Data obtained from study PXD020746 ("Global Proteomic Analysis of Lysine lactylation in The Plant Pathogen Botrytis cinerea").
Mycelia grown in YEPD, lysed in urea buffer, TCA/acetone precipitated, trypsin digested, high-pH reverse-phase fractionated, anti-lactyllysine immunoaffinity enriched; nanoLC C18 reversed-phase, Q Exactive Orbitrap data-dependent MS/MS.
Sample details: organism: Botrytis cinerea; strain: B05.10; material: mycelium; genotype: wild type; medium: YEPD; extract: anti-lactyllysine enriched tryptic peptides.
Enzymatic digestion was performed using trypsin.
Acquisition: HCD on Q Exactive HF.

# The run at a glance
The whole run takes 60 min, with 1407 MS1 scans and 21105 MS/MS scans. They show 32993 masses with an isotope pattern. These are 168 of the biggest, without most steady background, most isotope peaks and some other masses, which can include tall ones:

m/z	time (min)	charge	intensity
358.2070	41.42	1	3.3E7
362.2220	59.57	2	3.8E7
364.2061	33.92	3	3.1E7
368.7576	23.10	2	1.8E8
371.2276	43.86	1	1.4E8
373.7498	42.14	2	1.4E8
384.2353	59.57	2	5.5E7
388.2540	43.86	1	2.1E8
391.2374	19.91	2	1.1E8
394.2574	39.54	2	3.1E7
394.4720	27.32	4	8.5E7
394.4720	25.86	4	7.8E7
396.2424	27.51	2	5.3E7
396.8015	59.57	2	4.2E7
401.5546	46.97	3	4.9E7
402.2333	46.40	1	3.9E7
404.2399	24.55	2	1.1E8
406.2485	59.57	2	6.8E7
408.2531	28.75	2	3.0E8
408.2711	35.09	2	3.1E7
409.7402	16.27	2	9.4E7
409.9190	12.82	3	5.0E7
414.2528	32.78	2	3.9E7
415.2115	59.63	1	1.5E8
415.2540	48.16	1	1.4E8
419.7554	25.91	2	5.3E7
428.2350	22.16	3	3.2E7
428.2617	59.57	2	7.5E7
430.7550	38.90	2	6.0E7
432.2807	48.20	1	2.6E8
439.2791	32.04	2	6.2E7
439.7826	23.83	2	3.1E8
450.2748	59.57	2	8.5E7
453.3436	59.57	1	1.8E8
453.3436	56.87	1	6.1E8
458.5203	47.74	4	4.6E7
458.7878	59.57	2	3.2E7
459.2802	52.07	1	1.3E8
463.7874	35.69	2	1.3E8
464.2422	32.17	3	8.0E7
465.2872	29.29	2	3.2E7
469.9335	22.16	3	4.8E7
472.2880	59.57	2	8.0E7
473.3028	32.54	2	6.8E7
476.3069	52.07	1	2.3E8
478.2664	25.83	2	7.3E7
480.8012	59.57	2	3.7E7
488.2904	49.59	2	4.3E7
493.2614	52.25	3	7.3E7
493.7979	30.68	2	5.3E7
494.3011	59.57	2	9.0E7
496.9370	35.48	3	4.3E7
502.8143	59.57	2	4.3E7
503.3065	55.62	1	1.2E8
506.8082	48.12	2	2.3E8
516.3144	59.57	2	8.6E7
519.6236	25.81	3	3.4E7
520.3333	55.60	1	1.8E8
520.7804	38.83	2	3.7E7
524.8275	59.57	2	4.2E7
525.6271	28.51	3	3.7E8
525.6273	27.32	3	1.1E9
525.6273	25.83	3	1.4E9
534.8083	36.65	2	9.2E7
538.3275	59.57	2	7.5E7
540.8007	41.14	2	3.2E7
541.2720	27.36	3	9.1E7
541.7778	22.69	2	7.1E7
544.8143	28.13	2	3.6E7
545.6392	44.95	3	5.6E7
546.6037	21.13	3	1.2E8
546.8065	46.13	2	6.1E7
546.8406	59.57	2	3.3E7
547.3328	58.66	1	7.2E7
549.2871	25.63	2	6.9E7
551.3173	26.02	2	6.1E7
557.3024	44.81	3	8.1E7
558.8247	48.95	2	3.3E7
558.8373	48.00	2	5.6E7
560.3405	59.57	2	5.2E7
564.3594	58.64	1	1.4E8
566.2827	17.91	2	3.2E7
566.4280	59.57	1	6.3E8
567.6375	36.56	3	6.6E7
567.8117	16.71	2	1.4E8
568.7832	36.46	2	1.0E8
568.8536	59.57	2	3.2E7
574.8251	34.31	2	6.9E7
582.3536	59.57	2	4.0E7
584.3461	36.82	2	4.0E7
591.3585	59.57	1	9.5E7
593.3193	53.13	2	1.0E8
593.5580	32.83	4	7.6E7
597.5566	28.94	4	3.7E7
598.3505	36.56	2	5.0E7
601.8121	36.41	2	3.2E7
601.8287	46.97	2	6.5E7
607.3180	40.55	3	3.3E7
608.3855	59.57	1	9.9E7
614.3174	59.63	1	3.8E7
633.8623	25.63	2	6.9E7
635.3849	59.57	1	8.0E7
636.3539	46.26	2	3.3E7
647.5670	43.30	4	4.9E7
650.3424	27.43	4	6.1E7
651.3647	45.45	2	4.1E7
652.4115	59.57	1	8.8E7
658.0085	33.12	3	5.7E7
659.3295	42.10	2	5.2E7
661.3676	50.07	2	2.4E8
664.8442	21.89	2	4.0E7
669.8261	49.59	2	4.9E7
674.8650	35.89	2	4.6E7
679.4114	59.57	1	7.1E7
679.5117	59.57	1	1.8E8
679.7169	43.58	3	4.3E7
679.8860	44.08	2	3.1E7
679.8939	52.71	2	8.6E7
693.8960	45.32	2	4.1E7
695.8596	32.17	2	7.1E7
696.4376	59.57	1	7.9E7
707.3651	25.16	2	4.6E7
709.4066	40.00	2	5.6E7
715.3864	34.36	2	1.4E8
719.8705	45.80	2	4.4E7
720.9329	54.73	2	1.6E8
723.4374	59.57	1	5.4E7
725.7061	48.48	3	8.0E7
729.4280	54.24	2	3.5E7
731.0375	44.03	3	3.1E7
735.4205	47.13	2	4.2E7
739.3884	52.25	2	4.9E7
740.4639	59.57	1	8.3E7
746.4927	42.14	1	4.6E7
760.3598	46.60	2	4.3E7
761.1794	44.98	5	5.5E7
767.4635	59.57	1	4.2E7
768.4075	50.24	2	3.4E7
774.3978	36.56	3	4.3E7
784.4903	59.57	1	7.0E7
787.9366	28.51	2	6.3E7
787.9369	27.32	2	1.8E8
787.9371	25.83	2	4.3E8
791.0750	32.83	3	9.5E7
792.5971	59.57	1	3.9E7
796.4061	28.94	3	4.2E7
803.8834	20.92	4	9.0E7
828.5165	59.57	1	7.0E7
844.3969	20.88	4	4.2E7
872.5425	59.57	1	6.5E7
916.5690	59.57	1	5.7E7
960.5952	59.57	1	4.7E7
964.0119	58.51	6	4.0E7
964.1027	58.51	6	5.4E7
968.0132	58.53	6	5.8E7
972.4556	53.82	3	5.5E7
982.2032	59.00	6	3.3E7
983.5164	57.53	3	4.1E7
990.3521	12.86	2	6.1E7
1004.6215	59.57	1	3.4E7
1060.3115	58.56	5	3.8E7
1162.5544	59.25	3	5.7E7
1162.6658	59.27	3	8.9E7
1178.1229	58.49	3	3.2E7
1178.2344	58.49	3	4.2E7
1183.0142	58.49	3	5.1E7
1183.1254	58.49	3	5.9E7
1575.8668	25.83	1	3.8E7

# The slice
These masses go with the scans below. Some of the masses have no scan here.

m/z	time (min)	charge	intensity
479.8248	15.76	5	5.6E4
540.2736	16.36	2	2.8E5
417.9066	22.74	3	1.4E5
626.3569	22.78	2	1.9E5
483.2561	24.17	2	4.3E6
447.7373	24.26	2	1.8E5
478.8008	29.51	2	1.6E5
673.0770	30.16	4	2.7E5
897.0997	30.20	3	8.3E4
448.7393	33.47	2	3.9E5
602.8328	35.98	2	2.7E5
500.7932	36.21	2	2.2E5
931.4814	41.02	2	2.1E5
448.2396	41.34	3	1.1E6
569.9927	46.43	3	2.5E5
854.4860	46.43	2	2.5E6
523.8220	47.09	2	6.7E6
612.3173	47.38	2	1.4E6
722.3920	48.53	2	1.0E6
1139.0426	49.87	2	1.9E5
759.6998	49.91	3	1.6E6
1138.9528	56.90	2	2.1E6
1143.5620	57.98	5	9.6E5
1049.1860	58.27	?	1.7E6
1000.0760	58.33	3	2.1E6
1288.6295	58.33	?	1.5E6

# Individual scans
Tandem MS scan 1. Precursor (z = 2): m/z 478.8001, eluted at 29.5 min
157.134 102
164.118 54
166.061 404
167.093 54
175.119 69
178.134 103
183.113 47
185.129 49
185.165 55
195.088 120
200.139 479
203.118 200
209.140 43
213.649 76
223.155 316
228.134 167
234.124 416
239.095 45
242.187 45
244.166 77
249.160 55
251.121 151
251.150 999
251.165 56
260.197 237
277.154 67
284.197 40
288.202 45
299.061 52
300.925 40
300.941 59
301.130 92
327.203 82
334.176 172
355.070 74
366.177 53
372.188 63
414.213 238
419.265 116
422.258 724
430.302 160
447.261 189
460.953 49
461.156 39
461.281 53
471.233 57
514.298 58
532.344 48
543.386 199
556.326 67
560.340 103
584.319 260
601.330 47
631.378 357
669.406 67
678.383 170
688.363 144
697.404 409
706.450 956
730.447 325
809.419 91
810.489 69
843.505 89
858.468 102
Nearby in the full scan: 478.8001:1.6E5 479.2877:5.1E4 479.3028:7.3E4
Marked peaks: y2 +IK (260.197) | y4 +GI (430.302) | y5 +I (543.386) | y6 +Y (706.450) | y7 +H (843.505) | y7 2+ (422.258) | b2 +LH (251.150) | b3 +Y (414.213) | b5 +IG (584.319) | b6 +I (697.404) | b7 +I (810.489) | y2-H2O (242.187) | a2 (223.155) | a5 (556.326) | a6 (669.406) | YI-CO internal (249.160) | YI internal (277.154) | IGI internal (284.197) | HY internal (301.130) | YIG internal (334.176) | YIGI internal (447.261) | HYIG internal (471.233)
Hits:
1. LHYIGIIK (secure)

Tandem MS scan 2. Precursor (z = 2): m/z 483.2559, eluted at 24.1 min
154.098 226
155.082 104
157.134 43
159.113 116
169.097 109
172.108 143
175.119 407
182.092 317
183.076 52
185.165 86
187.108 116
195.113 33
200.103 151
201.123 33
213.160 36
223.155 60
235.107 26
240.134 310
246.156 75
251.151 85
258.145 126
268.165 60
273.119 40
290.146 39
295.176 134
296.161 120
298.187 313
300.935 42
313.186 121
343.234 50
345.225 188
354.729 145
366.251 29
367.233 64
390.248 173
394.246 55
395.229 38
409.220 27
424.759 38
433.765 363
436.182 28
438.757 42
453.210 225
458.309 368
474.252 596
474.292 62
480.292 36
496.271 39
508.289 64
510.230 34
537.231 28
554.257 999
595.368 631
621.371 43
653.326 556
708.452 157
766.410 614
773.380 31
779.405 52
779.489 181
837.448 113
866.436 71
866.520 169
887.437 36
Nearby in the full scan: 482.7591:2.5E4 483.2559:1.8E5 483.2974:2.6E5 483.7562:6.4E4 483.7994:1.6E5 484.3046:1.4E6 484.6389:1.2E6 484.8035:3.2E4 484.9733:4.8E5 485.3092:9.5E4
Marked peaks: y1 +R (175.119) | y2 +D (290.146) | y3 +Y (453.210) | y4 +T (554.257) | y5 +V (653.326) | y6 +L (766.410) | y7 +A (837.448) | b2 +QA (200.103) | b3 +L (313.186) | y2-NH3 (273.119) | y3-NH3 (436.182) | y4-NH3 (537.231) | b2-H2O (182.092) | b2-NH3 (183.076) | b3-H2O (295.176) | b3-NH3 (296.161) | b4-H2O (394.246) | b4-NH3 (395.229) | b7-H2O (773.380) | a2 (172.108) | precursor-H2O 2+ (474.252) | LV-CO internal (185.165) | VT internal (201.123) | LV internal (213.160)
Hits:
1. QALVTYDR (secure)
Likely also present: VSALHLVAR, charge 2, m/z 483.30; its peaks: b2 (187.108) | y2 (246.156) | b3 (258.145) | y3 (345.225) | y4 (458.309) | b5 (508.289) | y5 (595.368) | b6 (621.371) | y6 (708.452) | y7 (779.489) | y8 (866.520)

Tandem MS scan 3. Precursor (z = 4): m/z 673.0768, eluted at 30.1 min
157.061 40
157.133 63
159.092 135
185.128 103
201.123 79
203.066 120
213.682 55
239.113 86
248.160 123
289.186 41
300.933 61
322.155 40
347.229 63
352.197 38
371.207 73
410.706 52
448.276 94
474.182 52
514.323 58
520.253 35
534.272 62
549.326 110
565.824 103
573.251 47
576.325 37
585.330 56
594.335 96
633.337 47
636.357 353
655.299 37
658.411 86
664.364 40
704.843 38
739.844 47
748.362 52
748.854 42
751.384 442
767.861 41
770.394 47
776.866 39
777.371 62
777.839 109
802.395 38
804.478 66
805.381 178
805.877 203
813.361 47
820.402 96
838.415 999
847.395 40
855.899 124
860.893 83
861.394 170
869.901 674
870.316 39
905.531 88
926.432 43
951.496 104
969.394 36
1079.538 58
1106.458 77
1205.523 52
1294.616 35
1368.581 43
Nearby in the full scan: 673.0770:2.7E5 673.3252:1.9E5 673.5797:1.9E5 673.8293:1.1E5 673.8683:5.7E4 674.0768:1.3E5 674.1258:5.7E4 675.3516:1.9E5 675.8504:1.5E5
Marked peaks: y2 +TK (248.160) | y3 +V (347.229) | y4 +T (448.276) | y5 +T (549.326) | y6 +S (636.357) | y7 +D (751.384) | y8 +S (838.415) | y9 +I (951.496) | y16 2+ (805.877) | b2 +IA (185.128) | b3 +W (371.207) | b4 +Y (534.272) | b5 +V (633.337) | b6 +H (770.394) | b9 +TAH (1079.538) | b11 +TN (1294.616) | b12 2+ +N (704.843) | b13 2+ +S (748.362) | b14 2+ +G (776.866) | b15 2+ +G (805.381) | b16 2+ +E (869.901) | b17 2+ +I (926.432) | y8-H2O (820.402) | y8-H2O 2+ (410.706) | b13-NH3 2+ (739.844) | b14-H2O 2+ (767.861) | b16-H2O 2+ (860.893) | b16-NH3 2+ (861.394) | a2 (157.133) | IS internal (201.123) | SD internal (203.066) | HT internal (239.113) | AWYV internal (520.253) | imm(W) (159.092) | b14 2+ M+1 (777.371)
Hits:
1. IAWYVHTAHTNNSGGEISDSTTVTK (secure)

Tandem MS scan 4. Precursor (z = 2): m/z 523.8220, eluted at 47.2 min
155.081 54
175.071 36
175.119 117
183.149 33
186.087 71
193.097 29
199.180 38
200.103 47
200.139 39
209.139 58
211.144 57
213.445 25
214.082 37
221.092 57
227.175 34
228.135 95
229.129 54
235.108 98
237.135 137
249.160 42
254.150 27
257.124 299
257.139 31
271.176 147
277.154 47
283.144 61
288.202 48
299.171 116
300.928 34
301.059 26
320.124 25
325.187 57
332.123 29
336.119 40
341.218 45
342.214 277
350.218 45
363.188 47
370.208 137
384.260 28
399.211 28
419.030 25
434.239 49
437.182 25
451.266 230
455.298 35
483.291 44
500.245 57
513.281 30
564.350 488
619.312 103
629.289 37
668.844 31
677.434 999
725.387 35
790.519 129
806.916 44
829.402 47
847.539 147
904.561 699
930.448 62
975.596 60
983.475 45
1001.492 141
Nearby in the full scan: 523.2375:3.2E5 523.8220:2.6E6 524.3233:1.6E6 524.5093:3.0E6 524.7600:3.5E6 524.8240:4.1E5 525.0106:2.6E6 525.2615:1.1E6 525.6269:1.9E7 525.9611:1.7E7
Marked peaks: y1 +R (175.119) | y2 +L (288.202) | y3 +Y (451.266) | y4 +I (564.350) | y5 +I (677.434) | y6 +I (790.519) | y7 +G (847.539) | y8 +G (904.561) | y9 +A (975.596) | b3 +AAG (200.103) | b4 +G (257.124) | b5 +I (370.208) | b6 +I (483.291) | y2-NH3 (271.176) | y3-NH3 (434.239) | a4 (229.129) | a5 (342.214) | a6 (455.298) | AGG internal (186.087) | II-CO internal (199.180) | II internal (227.175) | GGI internal (228.135) | IY-CO internal (249.160) | IY internal (277.154) | AGGI internal (299.171) | GGII internal (341.218)
Hits:
1. AAGGIIIYLR (secure)

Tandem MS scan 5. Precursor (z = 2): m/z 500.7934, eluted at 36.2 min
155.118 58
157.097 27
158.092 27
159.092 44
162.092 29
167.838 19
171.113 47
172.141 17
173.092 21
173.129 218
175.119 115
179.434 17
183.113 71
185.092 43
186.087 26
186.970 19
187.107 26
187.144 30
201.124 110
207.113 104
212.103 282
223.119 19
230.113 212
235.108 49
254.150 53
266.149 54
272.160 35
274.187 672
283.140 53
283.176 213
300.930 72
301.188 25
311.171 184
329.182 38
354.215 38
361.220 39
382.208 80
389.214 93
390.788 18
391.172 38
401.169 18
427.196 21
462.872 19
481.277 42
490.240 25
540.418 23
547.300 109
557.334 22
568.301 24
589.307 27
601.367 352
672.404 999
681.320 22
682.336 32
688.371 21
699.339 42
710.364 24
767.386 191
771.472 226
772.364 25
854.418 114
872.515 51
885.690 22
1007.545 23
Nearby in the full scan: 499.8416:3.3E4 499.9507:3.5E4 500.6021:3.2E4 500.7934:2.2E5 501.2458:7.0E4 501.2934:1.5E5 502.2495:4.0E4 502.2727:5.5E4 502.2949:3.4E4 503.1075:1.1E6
Marked peaks: y1 +R (175.119) | y2 +V (274.187) | y3 +D (389.214) | y5 +VL (601.367) | y5 2+ (301.188) | y6 +A (672.404) | y7 +V (771.472) | y8 +T (872.515) | b3 +GAT (230.113) | b4 +V (329.182) | y1-NH3 (158.092) | b3-H2O (212.103) | b4-H2O (311.171) | b5-H2O (382.208) | b6-H2O (481.277) | VA internal (171.113) | AT internal (173.092) | TV-CO internal (173.129) | TV-H2O internal (183.113) | TV internal (201.124) | ATV-H2O internal (254.150) | ATV internal (272.160)
Hits:
1. GATVAVLDVR (secure)

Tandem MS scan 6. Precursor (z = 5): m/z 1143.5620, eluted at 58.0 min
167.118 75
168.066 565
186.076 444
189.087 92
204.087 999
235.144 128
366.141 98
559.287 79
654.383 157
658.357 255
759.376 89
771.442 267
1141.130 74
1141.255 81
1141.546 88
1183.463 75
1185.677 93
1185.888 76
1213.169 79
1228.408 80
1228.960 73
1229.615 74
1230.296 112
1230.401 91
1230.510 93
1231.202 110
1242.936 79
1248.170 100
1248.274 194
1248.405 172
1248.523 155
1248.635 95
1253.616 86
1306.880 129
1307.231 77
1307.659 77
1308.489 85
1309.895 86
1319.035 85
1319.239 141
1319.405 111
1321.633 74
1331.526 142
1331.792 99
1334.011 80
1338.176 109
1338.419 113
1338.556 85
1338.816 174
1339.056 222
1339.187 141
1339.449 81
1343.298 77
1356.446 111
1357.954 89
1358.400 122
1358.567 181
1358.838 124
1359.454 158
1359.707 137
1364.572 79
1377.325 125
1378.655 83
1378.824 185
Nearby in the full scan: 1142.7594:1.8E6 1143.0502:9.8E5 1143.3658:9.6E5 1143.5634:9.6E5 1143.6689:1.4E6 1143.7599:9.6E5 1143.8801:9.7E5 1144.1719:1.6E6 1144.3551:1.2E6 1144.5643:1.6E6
Marked peaks: none
Hits: no confident match

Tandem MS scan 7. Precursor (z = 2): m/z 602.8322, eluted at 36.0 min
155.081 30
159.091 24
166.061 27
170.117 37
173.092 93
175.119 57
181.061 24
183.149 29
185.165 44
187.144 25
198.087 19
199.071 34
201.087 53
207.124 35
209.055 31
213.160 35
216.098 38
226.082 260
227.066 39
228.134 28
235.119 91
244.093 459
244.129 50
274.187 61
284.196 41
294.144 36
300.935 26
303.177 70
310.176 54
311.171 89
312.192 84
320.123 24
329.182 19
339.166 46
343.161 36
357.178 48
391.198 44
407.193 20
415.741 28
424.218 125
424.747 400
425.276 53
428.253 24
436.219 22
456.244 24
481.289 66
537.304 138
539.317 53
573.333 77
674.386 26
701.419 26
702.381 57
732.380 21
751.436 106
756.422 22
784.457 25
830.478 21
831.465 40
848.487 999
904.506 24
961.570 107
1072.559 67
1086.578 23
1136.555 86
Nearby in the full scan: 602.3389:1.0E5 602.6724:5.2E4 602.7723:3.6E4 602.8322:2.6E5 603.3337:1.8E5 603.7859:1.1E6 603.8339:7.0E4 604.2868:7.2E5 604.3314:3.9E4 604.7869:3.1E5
Marked peaks: y2 +YK (310.176) | y3 +N (424.218) | y4 +I (537.304) | y5 +K[hydroxyisobutyryl] (751.436) | y6 +P (848.487) | y6 2+ (424.747) | y7 +L (961.570) | y7 2+ (481.289) | b2 +EN (244.093) | b3 +L (357.178) | y3-NH3 (407.193) | y6-NH3 (831.465) | b2-H2O (226.082) | b2-NH3 (227.066) | b3-H2O (339.166) | b4-H2O (436.219) | a2 (216.098) | a3 (329.182) | NL internal (228.134) | PK[hydroxyisobutyryl]-CO internal (284.196) | PK[hydroxyisobutyryl] internal (312.192) | INY internal (391.198) | LPK[hydroxyisobutyryl] internal (425.276) | NLPK[hydroxyisobutyryl] internal (539.317) | PK[hydroxyisobutyryl]INY internal (702.381)
Hits:
1. ENLPK[hydroxyisobutyryl]INYK (probable)

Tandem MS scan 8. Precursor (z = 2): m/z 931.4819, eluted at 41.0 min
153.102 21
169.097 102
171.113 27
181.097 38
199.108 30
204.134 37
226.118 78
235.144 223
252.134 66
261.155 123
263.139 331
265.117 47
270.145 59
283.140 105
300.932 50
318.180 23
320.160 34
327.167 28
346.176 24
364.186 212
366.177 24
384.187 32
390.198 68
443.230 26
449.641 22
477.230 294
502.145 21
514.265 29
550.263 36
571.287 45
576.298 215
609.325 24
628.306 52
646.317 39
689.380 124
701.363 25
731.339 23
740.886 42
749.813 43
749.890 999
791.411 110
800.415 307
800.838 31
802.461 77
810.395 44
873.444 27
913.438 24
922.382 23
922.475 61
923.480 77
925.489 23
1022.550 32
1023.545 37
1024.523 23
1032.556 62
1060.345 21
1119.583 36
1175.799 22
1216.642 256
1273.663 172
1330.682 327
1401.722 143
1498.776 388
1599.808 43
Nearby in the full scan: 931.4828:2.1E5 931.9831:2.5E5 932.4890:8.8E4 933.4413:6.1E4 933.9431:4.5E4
Marked peaks: y2 +GK (204.134) | y3 +G (261.155) | y4 +E (390.198) | y5 +S (477.230) | y6 +V (576.298) | y7 +I (689.380) | y8 +I (802.461) | y10 +TE (1032.556) | y11 +S (1119.583) | y12 +P (1216.642) | y13 +G (1273.663) | y14 +G (1330.682) | y15 +A (1401.722) | y15 2+ (701.363) | y16 +P (1498.776) | y16 2+ (749.890) | y17 +T (1599.808) | y17 2+ (800.415) | b2 +VY (263.139) | b3 +T (364.186) | b7 (646.317) | y16-H2O 2+ (740.886) | y17-H2O 2+ (791.411) | b3-H2O (346.176) | b4-H2O (443.230) | b5-H2O (514.265) | b6-H2O (571.287) | b7-H2O (628.306) | b10-H2O (913.438) | a2 (235.144) | precursor-H2O 2+ (922.475) | PA internal (169.097) | TP-CO internal (171.113) | TP-H2O internal (181.097) | TP internal (199.108) | PAG internal (226.118) | TPA-H2O internal (252.134) | YT internal (265.117) | TPA internal (270.145) | PAGG internal (283.140) | TPAG internal (327.167)
Hits:
1. VYTPAGGPSTEIIVSEGGK (secure)

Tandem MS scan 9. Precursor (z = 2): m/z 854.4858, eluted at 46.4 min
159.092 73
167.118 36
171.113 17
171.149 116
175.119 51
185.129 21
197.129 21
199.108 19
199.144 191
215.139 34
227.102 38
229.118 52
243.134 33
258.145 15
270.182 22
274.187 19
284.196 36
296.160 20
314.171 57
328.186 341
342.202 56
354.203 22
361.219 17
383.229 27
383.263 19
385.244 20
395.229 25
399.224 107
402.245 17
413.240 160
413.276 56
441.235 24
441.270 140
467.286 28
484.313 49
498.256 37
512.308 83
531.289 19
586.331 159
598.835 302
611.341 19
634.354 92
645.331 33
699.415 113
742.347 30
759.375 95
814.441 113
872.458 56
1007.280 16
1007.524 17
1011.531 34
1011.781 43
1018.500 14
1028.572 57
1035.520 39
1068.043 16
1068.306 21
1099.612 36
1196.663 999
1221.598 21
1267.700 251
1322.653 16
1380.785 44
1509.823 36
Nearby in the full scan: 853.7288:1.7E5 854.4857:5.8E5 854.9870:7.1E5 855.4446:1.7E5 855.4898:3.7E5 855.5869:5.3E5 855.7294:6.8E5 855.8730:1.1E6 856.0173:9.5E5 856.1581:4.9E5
Marked peaks: y1 +R (175.119) | y2 +V (274.187) | y3 +S (361.219) | y5 +PQ (586.331) | y6 +L (699.415) | y7 +D (814.441) | y8 +K[hydroxyisobutyryl] (1028.572) | y9 +A (1099.612) | y10 +P (1196.663) | y10 2+ (598.835) | y11 +A (1267.700) | y11 2+ (634.354) | y12 +I (1380.785) | y13 +E (1509.823) | b2 +VV (199.144) | b3 +E (328.186) | b4 +I (441.270) | b5 +A (512.308) | a2 (171.149) | a4 (413.276) | a5 (484.313) | IA internal (185.129) | EI-CO internal (215.139) | VE internal (229.118) | EI internal (243.134) | EIA-H2O internal (296.160) | EIA internal (314.171) | VEI internal (342.202) | PAK[hydroxyisobutyryl] internal (383.229) | VEIA internal (413.240) | PAK[hydroxyisobutyryl]D internal (498.256) | PAK[hydroxyisobutyryl]DL internal (611.341)
Hits:
1. VVEIAPAK[hydroxyisobutyryl]DLPQSVR (probable)

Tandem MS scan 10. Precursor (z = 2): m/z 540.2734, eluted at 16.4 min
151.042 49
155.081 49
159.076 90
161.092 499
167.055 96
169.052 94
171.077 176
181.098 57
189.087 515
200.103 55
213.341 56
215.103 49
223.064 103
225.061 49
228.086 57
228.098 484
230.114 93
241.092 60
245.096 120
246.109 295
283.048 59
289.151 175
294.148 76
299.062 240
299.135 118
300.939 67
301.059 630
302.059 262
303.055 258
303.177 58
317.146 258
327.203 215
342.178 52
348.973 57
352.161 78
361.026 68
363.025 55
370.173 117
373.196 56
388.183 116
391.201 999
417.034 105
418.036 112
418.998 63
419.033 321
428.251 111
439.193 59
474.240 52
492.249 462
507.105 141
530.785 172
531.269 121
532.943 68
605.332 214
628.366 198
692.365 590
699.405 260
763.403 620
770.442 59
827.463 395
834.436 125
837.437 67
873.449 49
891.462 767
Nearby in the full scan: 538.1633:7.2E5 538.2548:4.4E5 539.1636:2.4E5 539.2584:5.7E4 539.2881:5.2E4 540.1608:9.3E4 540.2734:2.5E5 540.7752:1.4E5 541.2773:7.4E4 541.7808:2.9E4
Marked peaks: y2 +M[Oxidation]K (294.148) | y3 +P (391.201) | y4 +T (492.249) | y5 +I (605.332) | y6 +S (692.365) | y7 +A (763.403) | y8 +A (834.436) | y9 +G (891.462) | b2 +ST (189.087) | b3 +G (246.109) | b4 +A (317.146) | b5 +A (388.183) | y3-CH4SO (327.203) | y4-CH4SO (428.251) | y4-H2O (474.240) | y6-CH4SO (628.366) | y7-CH4SO (699.405) | y7-H2O 2+ (373.196) | y8-CH4SO (770.442) | y9-CH4SO (827.463) | y9-H2O (873.449) | b2-H2O (171.077) | b3-H2O (228.098) | b4-H2O (299.135) | b5-H2O (370.173) | a2 (161.092) | a4 (289.151) | precursor-H2O 2+ (531.269) | TG internal (159.076) | GAA internal (200.103) | TGA internal (230.114) | PM[Oxidation] internal (245.096)
Hits:
1. STGAASITPM[Oxidation]K (secure)

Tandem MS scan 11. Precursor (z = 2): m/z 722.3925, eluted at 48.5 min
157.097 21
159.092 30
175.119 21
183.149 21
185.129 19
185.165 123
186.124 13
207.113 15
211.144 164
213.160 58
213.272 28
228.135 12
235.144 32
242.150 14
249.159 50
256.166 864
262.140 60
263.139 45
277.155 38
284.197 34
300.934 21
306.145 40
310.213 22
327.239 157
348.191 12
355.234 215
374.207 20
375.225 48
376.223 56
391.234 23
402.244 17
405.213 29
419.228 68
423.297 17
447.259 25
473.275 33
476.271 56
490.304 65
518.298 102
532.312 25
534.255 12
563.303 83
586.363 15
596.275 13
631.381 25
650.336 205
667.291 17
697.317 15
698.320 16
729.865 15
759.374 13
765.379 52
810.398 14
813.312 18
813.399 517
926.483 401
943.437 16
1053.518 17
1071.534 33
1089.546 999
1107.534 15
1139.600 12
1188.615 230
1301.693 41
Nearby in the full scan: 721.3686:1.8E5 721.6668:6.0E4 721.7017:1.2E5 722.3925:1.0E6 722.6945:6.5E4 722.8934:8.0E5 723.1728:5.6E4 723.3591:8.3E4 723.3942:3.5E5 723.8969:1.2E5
Marked peaks: y2 +DK (262.140) | y3 +L (375.225) | y4 +T (476.271) | y5 +S (563.303) | y6 +S (650.336) | y7 +Y (813.399) | y8 +I (926.483) | y9 +Y (1089.546) | y10 +V (1188.615) | y11 +L (1301.693) | b3 +AAL (256.166) | b4 +V (355.234) | b5 +Y (518.298) | b6 +I (631.381) | y9-H2O (1071.534) | a4 (327.239) | a5 (490.304) | AL internal (185.129) | LV-CO internal (185.165) | LV internal (213.160) | VY-CO internal (235.144) | YI-CO internal (249.159) | VY internal (263.139) | YI internal (277.155) | ALV internal (284.197) | LVY internal (376.223) | ALVY internal (447.259)
Hits:
1. AALVYIYSSTLDK (secure)

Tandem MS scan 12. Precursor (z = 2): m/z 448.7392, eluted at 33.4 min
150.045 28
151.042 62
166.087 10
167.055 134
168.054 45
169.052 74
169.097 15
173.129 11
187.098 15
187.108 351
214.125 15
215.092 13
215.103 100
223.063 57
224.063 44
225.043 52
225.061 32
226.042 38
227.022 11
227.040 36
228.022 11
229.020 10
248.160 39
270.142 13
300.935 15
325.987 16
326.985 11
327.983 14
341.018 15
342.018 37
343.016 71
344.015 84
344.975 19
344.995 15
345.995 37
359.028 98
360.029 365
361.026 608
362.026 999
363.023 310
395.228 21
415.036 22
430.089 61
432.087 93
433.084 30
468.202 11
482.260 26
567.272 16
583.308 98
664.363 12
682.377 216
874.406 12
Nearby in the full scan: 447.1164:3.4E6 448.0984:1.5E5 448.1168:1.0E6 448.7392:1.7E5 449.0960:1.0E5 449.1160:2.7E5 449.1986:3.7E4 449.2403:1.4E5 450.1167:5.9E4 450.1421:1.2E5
Marked peaks: y2 +TK (248.160) | y3 +F (395.228) | y4 +S (482.260) | y5 +T (583.308) | y6 +V (682.377) | b2 +DV (215.103) | y6-H2O (664.363) | a2 (187.108)
Hits:
1. DVVTSFTK (favoured)

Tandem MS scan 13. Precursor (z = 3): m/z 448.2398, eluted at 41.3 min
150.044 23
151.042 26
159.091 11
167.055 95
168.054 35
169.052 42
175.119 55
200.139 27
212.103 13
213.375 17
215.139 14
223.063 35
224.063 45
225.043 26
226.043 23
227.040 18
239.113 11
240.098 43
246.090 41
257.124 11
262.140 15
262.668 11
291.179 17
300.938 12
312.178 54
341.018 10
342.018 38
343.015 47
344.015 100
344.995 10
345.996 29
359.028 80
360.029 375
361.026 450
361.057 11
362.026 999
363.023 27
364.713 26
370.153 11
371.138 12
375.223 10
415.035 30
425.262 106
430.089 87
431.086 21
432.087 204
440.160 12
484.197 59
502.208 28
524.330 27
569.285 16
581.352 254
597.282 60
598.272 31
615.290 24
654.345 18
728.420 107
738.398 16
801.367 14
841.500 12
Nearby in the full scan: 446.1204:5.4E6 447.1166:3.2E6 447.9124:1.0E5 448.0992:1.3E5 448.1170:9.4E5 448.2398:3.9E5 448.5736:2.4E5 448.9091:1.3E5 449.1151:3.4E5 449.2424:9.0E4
Marked peaks: y1 +R (175.119) | y2 +H (312.178) | y3 +I (425.262) | y4 +V (524.330) | y4 2+ (262.668) | y5 +G (581.352) | y5 2+ (291.179) | y6 +F (728.420) | y6 2+ (364.713) | y7 +I (841.500) | b2 +QQ (257.124) | b4 +MN (502.208) | b5 +I (615.290) | b2-H2O (239.113) | b2-NH3 (240.098) | b3-H2O (370.153) | b3-NH3 (371.138) | b4-H2O (484.197) | b5-H2O (597.282) | b7-H2O (801.367)
Hits:
1. QQMNIFGVIHR (secure)

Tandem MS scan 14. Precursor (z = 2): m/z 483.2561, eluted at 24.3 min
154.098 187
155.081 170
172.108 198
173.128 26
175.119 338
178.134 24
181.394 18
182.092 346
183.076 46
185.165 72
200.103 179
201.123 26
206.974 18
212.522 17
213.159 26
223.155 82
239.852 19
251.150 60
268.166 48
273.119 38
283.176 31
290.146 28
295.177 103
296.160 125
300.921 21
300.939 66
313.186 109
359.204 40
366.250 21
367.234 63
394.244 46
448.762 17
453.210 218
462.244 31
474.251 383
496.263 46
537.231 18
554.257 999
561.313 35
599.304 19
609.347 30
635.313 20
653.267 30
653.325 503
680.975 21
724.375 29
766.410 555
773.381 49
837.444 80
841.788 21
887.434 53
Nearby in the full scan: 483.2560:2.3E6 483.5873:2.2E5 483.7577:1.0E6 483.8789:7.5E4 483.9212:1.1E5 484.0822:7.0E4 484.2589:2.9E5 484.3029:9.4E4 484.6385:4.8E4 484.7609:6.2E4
Same precursor as scan 2 and at about the same time. The peaks in common include scan 2's b3, y1, y2, y3, y4, y5, y6 and y7.
Marked peaks: y1 +R (175.119) | y2 +D (290.146) | y3 +Y (453.210) | y4 +T (554.257) | y5 +V (653.325) | y6 +L (766.410) | y7 +A (837.444) | b2 +QA (200.103) | b3 +L (313.186) | y2-NH3 (273.119) | y4-NH3 (537.231) | y5-H2O (635.313) | b2-H2O (182.092) | b2-NH3 (183.076) | b3-H2O (295.177) | b3-NH3 (296.160) | b4-H2O (394.244) | b7-H2O (773.381) | a2 (172.108) | precursor-H2O 2+ (474.251) | VT-CO internal (173.128) | LV-CO internal (185.165) | VT internal (201.123) | LV internal (213.159)
Hits:
1. QALVTYDR (secure)

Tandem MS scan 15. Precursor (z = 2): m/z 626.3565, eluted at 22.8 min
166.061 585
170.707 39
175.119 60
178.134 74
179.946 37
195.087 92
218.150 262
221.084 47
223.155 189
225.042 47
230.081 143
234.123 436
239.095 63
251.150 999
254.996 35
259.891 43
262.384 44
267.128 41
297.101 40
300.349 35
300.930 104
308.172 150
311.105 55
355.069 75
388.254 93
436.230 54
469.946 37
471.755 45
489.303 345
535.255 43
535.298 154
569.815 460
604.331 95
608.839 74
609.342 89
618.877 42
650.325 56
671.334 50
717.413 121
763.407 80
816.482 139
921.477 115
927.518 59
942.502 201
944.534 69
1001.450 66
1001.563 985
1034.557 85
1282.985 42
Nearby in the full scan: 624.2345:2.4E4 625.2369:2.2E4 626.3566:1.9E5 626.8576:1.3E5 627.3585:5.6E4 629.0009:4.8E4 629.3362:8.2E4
Marked peaks: y2 +AK (218.150) | y4 +GI (388.254) | y5 +T (489.303) | y6 +D (604.331) | y7 +I (717.413) | y8 +V (816.482) | y9 +Q (944.534) | y10 +G (1001.563) | y11 2+ +H (569.815) | b2 +IH (251.150) | b3 +G (308.172) | b4 +Q (436.230) | b5 +V (535.298) | b7 +ID (763.407) | b9 +TG (921.477) | b10 +I (1034.557) | y9-NH3 (927.518) | a2 (223.155) | HG internal (195.087)
Hits:
1. IHGQVIDTGIAK (secure)

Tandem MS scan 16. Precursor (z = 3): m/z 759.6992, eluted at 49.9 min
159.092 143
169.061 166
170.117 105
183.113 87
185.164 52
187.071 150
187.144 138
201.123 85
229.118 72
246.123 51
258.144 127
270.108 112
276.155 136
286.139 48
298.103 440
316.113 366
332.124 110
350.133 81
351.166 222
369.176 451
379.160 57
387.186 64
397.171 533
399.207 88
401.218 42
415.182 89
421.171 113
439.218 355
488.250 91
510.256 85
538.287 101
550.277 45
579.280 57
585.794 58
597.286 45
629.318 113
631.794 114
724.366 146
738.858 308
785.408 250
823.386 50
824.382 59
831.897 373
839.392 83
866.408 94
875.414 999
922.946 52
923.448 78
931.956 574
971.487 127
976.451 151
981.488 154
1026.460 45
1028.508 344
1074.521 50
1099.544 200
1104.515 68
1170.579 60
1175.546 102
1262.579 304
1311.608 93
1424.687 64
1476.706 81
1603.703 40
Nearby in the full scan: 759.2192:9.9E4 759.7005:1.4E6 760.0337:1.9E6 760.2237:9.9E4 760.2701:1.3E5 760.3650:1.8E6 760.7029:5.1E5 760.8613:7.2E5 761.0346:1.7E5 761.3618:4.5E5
Marked peaks: y2 +EK (276.155) | y3 +Y (439.218) | y4 +V (538.287) | y5 +W (724.366) | y6 +D (839.392) | y7 +H (976.451) | y8 +Q (1104.515) | y9 +A (1175.546) | y10 +S (1262.579) | y10 2+ (631.794) | y11 +K[hydroxyisobutyryl] (1476.706) | y11 2+ (738.858) | y12 2+ +W (831.897) | y13 2+ +S (875.414) | y14 2+ +L (931.956) | y15 2+ +V (981.488) | y17 2+ +GE (1074.521) | b2 +EG (187.071) | b3 +E (316.113) | b4 +V (415.182) | y2-H2O (258.144) | y12-NH3 2+ (823.386) | y13-H2O 2+ (866.408) | y14-H2O 2+ (922.946) | y14-NH3 2+ (923.448) | b2-H2O (169.061) | b3-H2O (298.103) | b4-H2O (397.171) | b5-H2O (510.256) | b6-H2O (597.286) | a4 (387.186) | LS-H2O internal (183.113) | LS internal (201.123) | EV internal (229.118) | GEV internal (286.139) | WK[hydroxyisobutyryl] internal (401.218) | SWK[hydroxyisobutyryl] internal (488.250) | imm(W) (159.092)
Hits:
1. EGEVLSWK[hydroxyisobutyryl]SAQHDWVYEK (probable)

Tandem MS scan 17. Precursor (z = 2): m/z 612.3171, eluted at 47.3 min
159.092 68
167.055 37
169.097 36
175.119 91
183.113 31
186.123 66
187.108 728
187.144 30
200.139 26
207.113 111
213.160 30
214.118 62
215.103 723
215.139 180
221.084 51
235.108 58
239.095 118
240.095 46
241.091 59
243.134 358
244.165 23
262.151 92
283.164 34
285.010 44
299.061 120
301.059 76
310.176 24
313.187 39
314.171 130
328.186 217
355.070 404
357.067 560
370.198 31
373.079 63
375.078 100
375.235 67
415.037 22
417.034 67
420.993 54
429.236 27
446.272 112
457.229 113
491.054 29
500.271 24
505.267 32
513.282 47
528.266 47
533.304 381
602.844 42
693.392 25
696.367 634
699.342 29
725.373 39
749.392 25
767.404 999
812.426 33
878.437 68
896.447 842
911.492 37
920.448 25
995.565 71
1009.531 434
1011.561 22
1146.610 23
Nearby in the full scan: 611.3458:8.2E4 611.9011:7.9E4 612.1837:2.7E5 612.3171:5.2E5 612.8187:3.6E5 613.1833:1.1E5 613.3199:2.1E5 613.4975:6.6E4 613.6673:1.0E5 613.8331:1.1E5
Marked peaks: y1 +R (175.119) | y2 +S (262.151) | y3 +I (375.235) | y4 +A (446.272) | y5 +S (533.304) | y6 +Y (696.367) | y7 +A (767.404) | y8 +E (896.447) | y9 +L (1009.531) | y9 2+ (505.267) | b2 +DV (215.103) | b3 +L (328.186) | b4 +E (457.229) | b5 +A (528.266) | y7-H2O (749.392) | y8-H2O (878.437) | b3-H2O (310.176) | a2 (187.108) | a4 (429.236) | a5 (500.271) | AY-CO internal (207.113) | VL internal (213.160) | LE-CO internal (215.139) | AY internal (235.108) | LE internal (243.134) | LEA internal (314.171)
Hits:
1. DVLEAYSAISR (secure)

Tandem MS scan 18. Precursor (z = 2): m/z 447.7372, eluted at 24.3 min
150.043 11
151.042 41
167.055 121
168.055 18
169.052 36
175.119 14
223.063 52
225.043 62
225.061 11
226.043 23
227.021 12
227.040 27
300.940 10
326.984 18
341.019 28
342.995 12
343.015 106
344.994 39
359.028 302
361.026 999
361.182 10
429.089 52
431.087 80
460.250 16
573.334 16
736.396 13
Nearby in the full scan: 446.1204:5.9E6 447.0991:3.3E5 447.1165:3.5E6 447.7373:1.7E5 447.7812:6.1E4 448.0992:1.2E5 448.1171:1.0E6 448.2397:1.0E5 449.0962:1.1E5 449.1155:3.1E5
Marked peaks: y1 +R (175.119) | y3 +AD (361.182) | y4 +V (460.250) | y5 +L (573.334) | y6 +Y (736.396)
Hits:
1. SAYLVADR (probable)

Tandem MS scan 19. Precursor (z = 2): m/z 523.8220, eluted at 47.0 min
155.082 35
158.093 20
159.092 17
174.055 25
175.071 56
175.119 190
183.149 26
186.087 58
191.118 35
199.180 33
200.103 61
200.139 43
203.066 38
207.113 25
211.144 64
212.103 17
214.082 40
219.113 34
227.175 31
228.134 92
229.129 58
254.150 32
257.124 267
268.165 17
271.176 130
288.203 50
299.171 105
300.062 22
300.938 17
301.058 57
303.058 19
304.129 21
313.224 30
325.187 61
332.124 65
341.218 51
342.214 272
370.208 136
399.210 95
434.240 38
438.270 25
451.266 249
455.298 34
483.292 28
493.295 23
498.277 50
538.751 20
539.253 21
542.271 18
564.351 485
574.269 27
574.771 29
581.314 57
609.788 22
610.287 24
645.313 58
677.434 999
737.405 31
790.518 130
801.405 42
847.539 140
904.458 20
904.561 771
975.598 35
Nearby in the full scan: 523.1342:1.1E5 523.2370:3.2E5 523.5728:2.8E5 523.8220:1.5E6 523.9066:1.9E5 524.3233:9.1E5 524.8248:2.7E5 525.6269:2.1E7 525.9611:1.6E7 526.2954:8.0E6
Same precursor as scan 4 and at about the same time. Shared peaks include that scan's y2, y3, y4, y5, y6, y7, y8 and y9.
Marked peaks: y1 +R (175.119) | y2 +L (288.203) | y3 +Y (451.266) | y4 +I (564.351) | y5 +I (677.434) | y6 +I (790.518) | y7 +G (847.539) | y8 +G (904.561) | y9 +A (975.598) | b3 +AAG (200.103) | b4 +G (257.124) | b5 +I (370.208) | b6 +I (483.292) | y1-NH3 (158.093) | y2-NH3 (271.176) | y3-NH3 (434.240) | a4 (229.129) | a5 (342.214) | a6 (455.298) | AGG internal (186.087) | II-CO internal (199.180) | II internal (227.175) | GGI internal (228.134) | AGGI internal (299.171) | GGII internal (341.218)
Hits:
1. AAGGIIIYLR (secure)

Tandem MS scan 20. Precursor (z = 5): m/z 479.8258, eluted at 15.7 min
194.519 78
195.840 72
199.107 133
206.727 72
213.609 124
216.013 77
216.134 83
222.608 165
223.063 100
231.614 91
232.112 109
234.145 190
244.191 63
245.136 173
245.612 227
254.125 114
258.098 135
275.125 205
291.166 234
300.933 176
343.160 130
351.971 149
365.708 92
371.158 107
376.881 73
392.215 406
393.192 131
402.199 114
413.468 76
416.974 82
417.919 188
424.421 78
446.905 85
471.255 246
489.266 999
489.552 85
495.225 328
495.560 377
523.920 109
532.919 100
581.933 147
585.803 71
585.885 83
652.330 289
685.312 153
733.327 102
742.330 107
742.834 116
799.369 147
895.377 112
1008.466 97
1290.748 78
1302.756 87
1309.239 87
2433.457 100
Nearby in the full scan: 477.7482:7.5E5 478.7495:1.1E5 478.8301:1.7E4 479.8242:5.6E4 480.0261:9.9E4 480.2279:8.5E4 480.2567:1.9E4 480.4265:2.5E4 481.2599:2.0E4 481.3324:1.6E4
Marked peaks: y2 +SK (234.145) | y3 +G (291.166) | y4 +T (392.215) | y5 +P (489.266) | y5 2+ (245.136) | y6 +Y (652.330) | y7 +M[Oxidation] (799.369) | b2 +HH (275.125) | b4 2+ +NT (245.612) | b8 (895.377) | b9 +L (1008.466) | b12 2+ +HSH (685.312) | b13 2+ +N (742.330) | b13 3+ (495.225) | b14 3+ +L (532.919) | b15 3+ +M[Oxidation] (581.933) | y2-H2O (216.134) | y5-H2O (471.255) | b3-H2O (371.158) | b13-H2O 2+ (733.327) | PT internal (199.107) | PTGS internal (343.160) | b13 3+ M+1 (495.560) | b13 2+ M+1 (742.834)
Hits:
1. HHNTQGGYLHSHNLM[Oxidation]YPTGSK (secure)

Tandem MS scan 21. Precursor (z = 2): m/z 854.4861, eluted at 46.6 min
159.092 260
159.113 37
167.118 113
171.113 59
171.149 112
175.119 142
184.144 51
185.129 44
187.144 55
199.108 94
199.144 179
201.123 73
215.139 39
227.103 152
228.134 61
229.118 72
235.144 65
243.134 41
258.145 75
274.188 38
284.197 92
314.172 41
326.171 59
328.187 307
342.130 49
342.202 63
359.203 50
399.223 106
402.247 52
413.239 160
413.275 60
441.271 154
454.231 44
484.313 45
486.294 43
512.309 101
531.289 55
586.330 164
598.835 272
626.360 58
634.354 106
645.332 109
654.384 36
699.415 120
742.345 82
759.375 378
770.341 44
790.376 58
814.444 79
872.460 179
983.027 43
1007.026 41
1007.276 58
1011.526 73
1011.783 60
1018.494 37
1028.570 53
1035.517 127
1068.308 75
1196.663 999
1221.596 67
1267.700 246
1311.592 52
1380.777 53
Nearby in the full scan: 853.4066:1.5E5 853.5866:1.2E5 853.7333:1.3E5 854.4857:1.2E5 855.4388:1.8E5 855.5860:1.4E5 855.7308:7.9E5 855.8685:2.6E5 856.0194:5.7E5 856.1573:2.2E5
Same precursor as scan 9 and at about the same time. The peaks in common include scan 9's y6, y7, y8, y10, y10 2+, y11, y11 2+ and y12.
Marked peaks: y1 +R (175.119) | y2 +V (274.188) | y5 +PQS (586.330) | y6 +L (699.415) | y7 +D (814.444) | y8 +K[hydroxyisobutyryl] (1028.570) | y10 +PA (1196.663) | y10 2+ (598.835) | y11 +A (1267.700) | y11 2+ (634.354) | y12 +I (1380.777) | b2 +VV (199.144) | b3 +E (328.187) | b4 +I (441.271) | b5 +A (512.309) | a2 (171.149) | a4 (413.275) | a5 (484.313) | IA internal (185.129) | VE-CO internal (201.123) | EI-CO internal (215.139) | VE internal (229.118) | EI internal (243.134) | EIA internal (314.172) | DLP internal (326.171) | VEI internal (342.202) | VEIA internal (413.239) | DLPQ internal (454.231)
Hits:
1. VVEIAPAK[hydroxyisobutyryl]DLPQSVR (probable)

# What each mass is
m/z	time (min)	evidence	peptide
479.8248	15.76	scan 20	HHNTQGGYLHSHNLM[Oxidation]YPTGSK
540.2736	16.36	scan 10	STGAASITPM[Oxidation]K
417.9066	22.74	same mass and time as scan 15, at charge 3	IHGQVIDTGIAK
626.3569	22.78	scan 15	IHGQVIDTGIAK
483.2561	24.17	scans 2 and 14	QALVTYDR
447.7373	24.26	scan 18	SAYLVADR
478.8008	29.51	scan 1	LHYIGIIK
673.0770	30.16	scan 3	IAWYVHTAHTNNSGGEISDSTTVTK
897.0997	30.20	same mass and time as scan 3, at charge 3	IAWYVHTAHTNNSGGEISDSTTVTK
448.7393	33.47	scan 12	DVVTSFTK (uncertain)
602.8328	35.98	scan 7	ENLPK[hydroxyisobutyryl]INYK
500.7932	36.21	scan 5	GATVAVLDVR
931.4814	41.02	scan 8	VYTPAGGPSTEIIVSEGGK
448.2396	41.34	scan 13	QQMNIFGVIHR
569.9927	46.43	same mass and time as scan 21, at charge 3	VVEIAPAK[hydroxyisobutyryl]DLPQSVR
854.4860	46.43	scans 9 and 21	VVEIAPAK[hydroxyisobutyryl]DLPQSVR
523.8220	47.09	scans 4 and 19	AAGGIIIYLR
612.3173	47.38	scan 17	DVLEAYSAISR
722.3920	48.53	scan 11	AALVYIYSSTLDK
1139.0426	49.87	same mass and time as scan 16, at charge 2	EGEVLSWK[hydroxyisobutyryl]SAQHDWVYEK
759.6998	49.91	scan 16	EGEVLSWK[hydroxyisobutyryl]SAQHDWVYEK
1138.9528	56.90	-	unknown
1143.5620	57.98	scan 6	unknown
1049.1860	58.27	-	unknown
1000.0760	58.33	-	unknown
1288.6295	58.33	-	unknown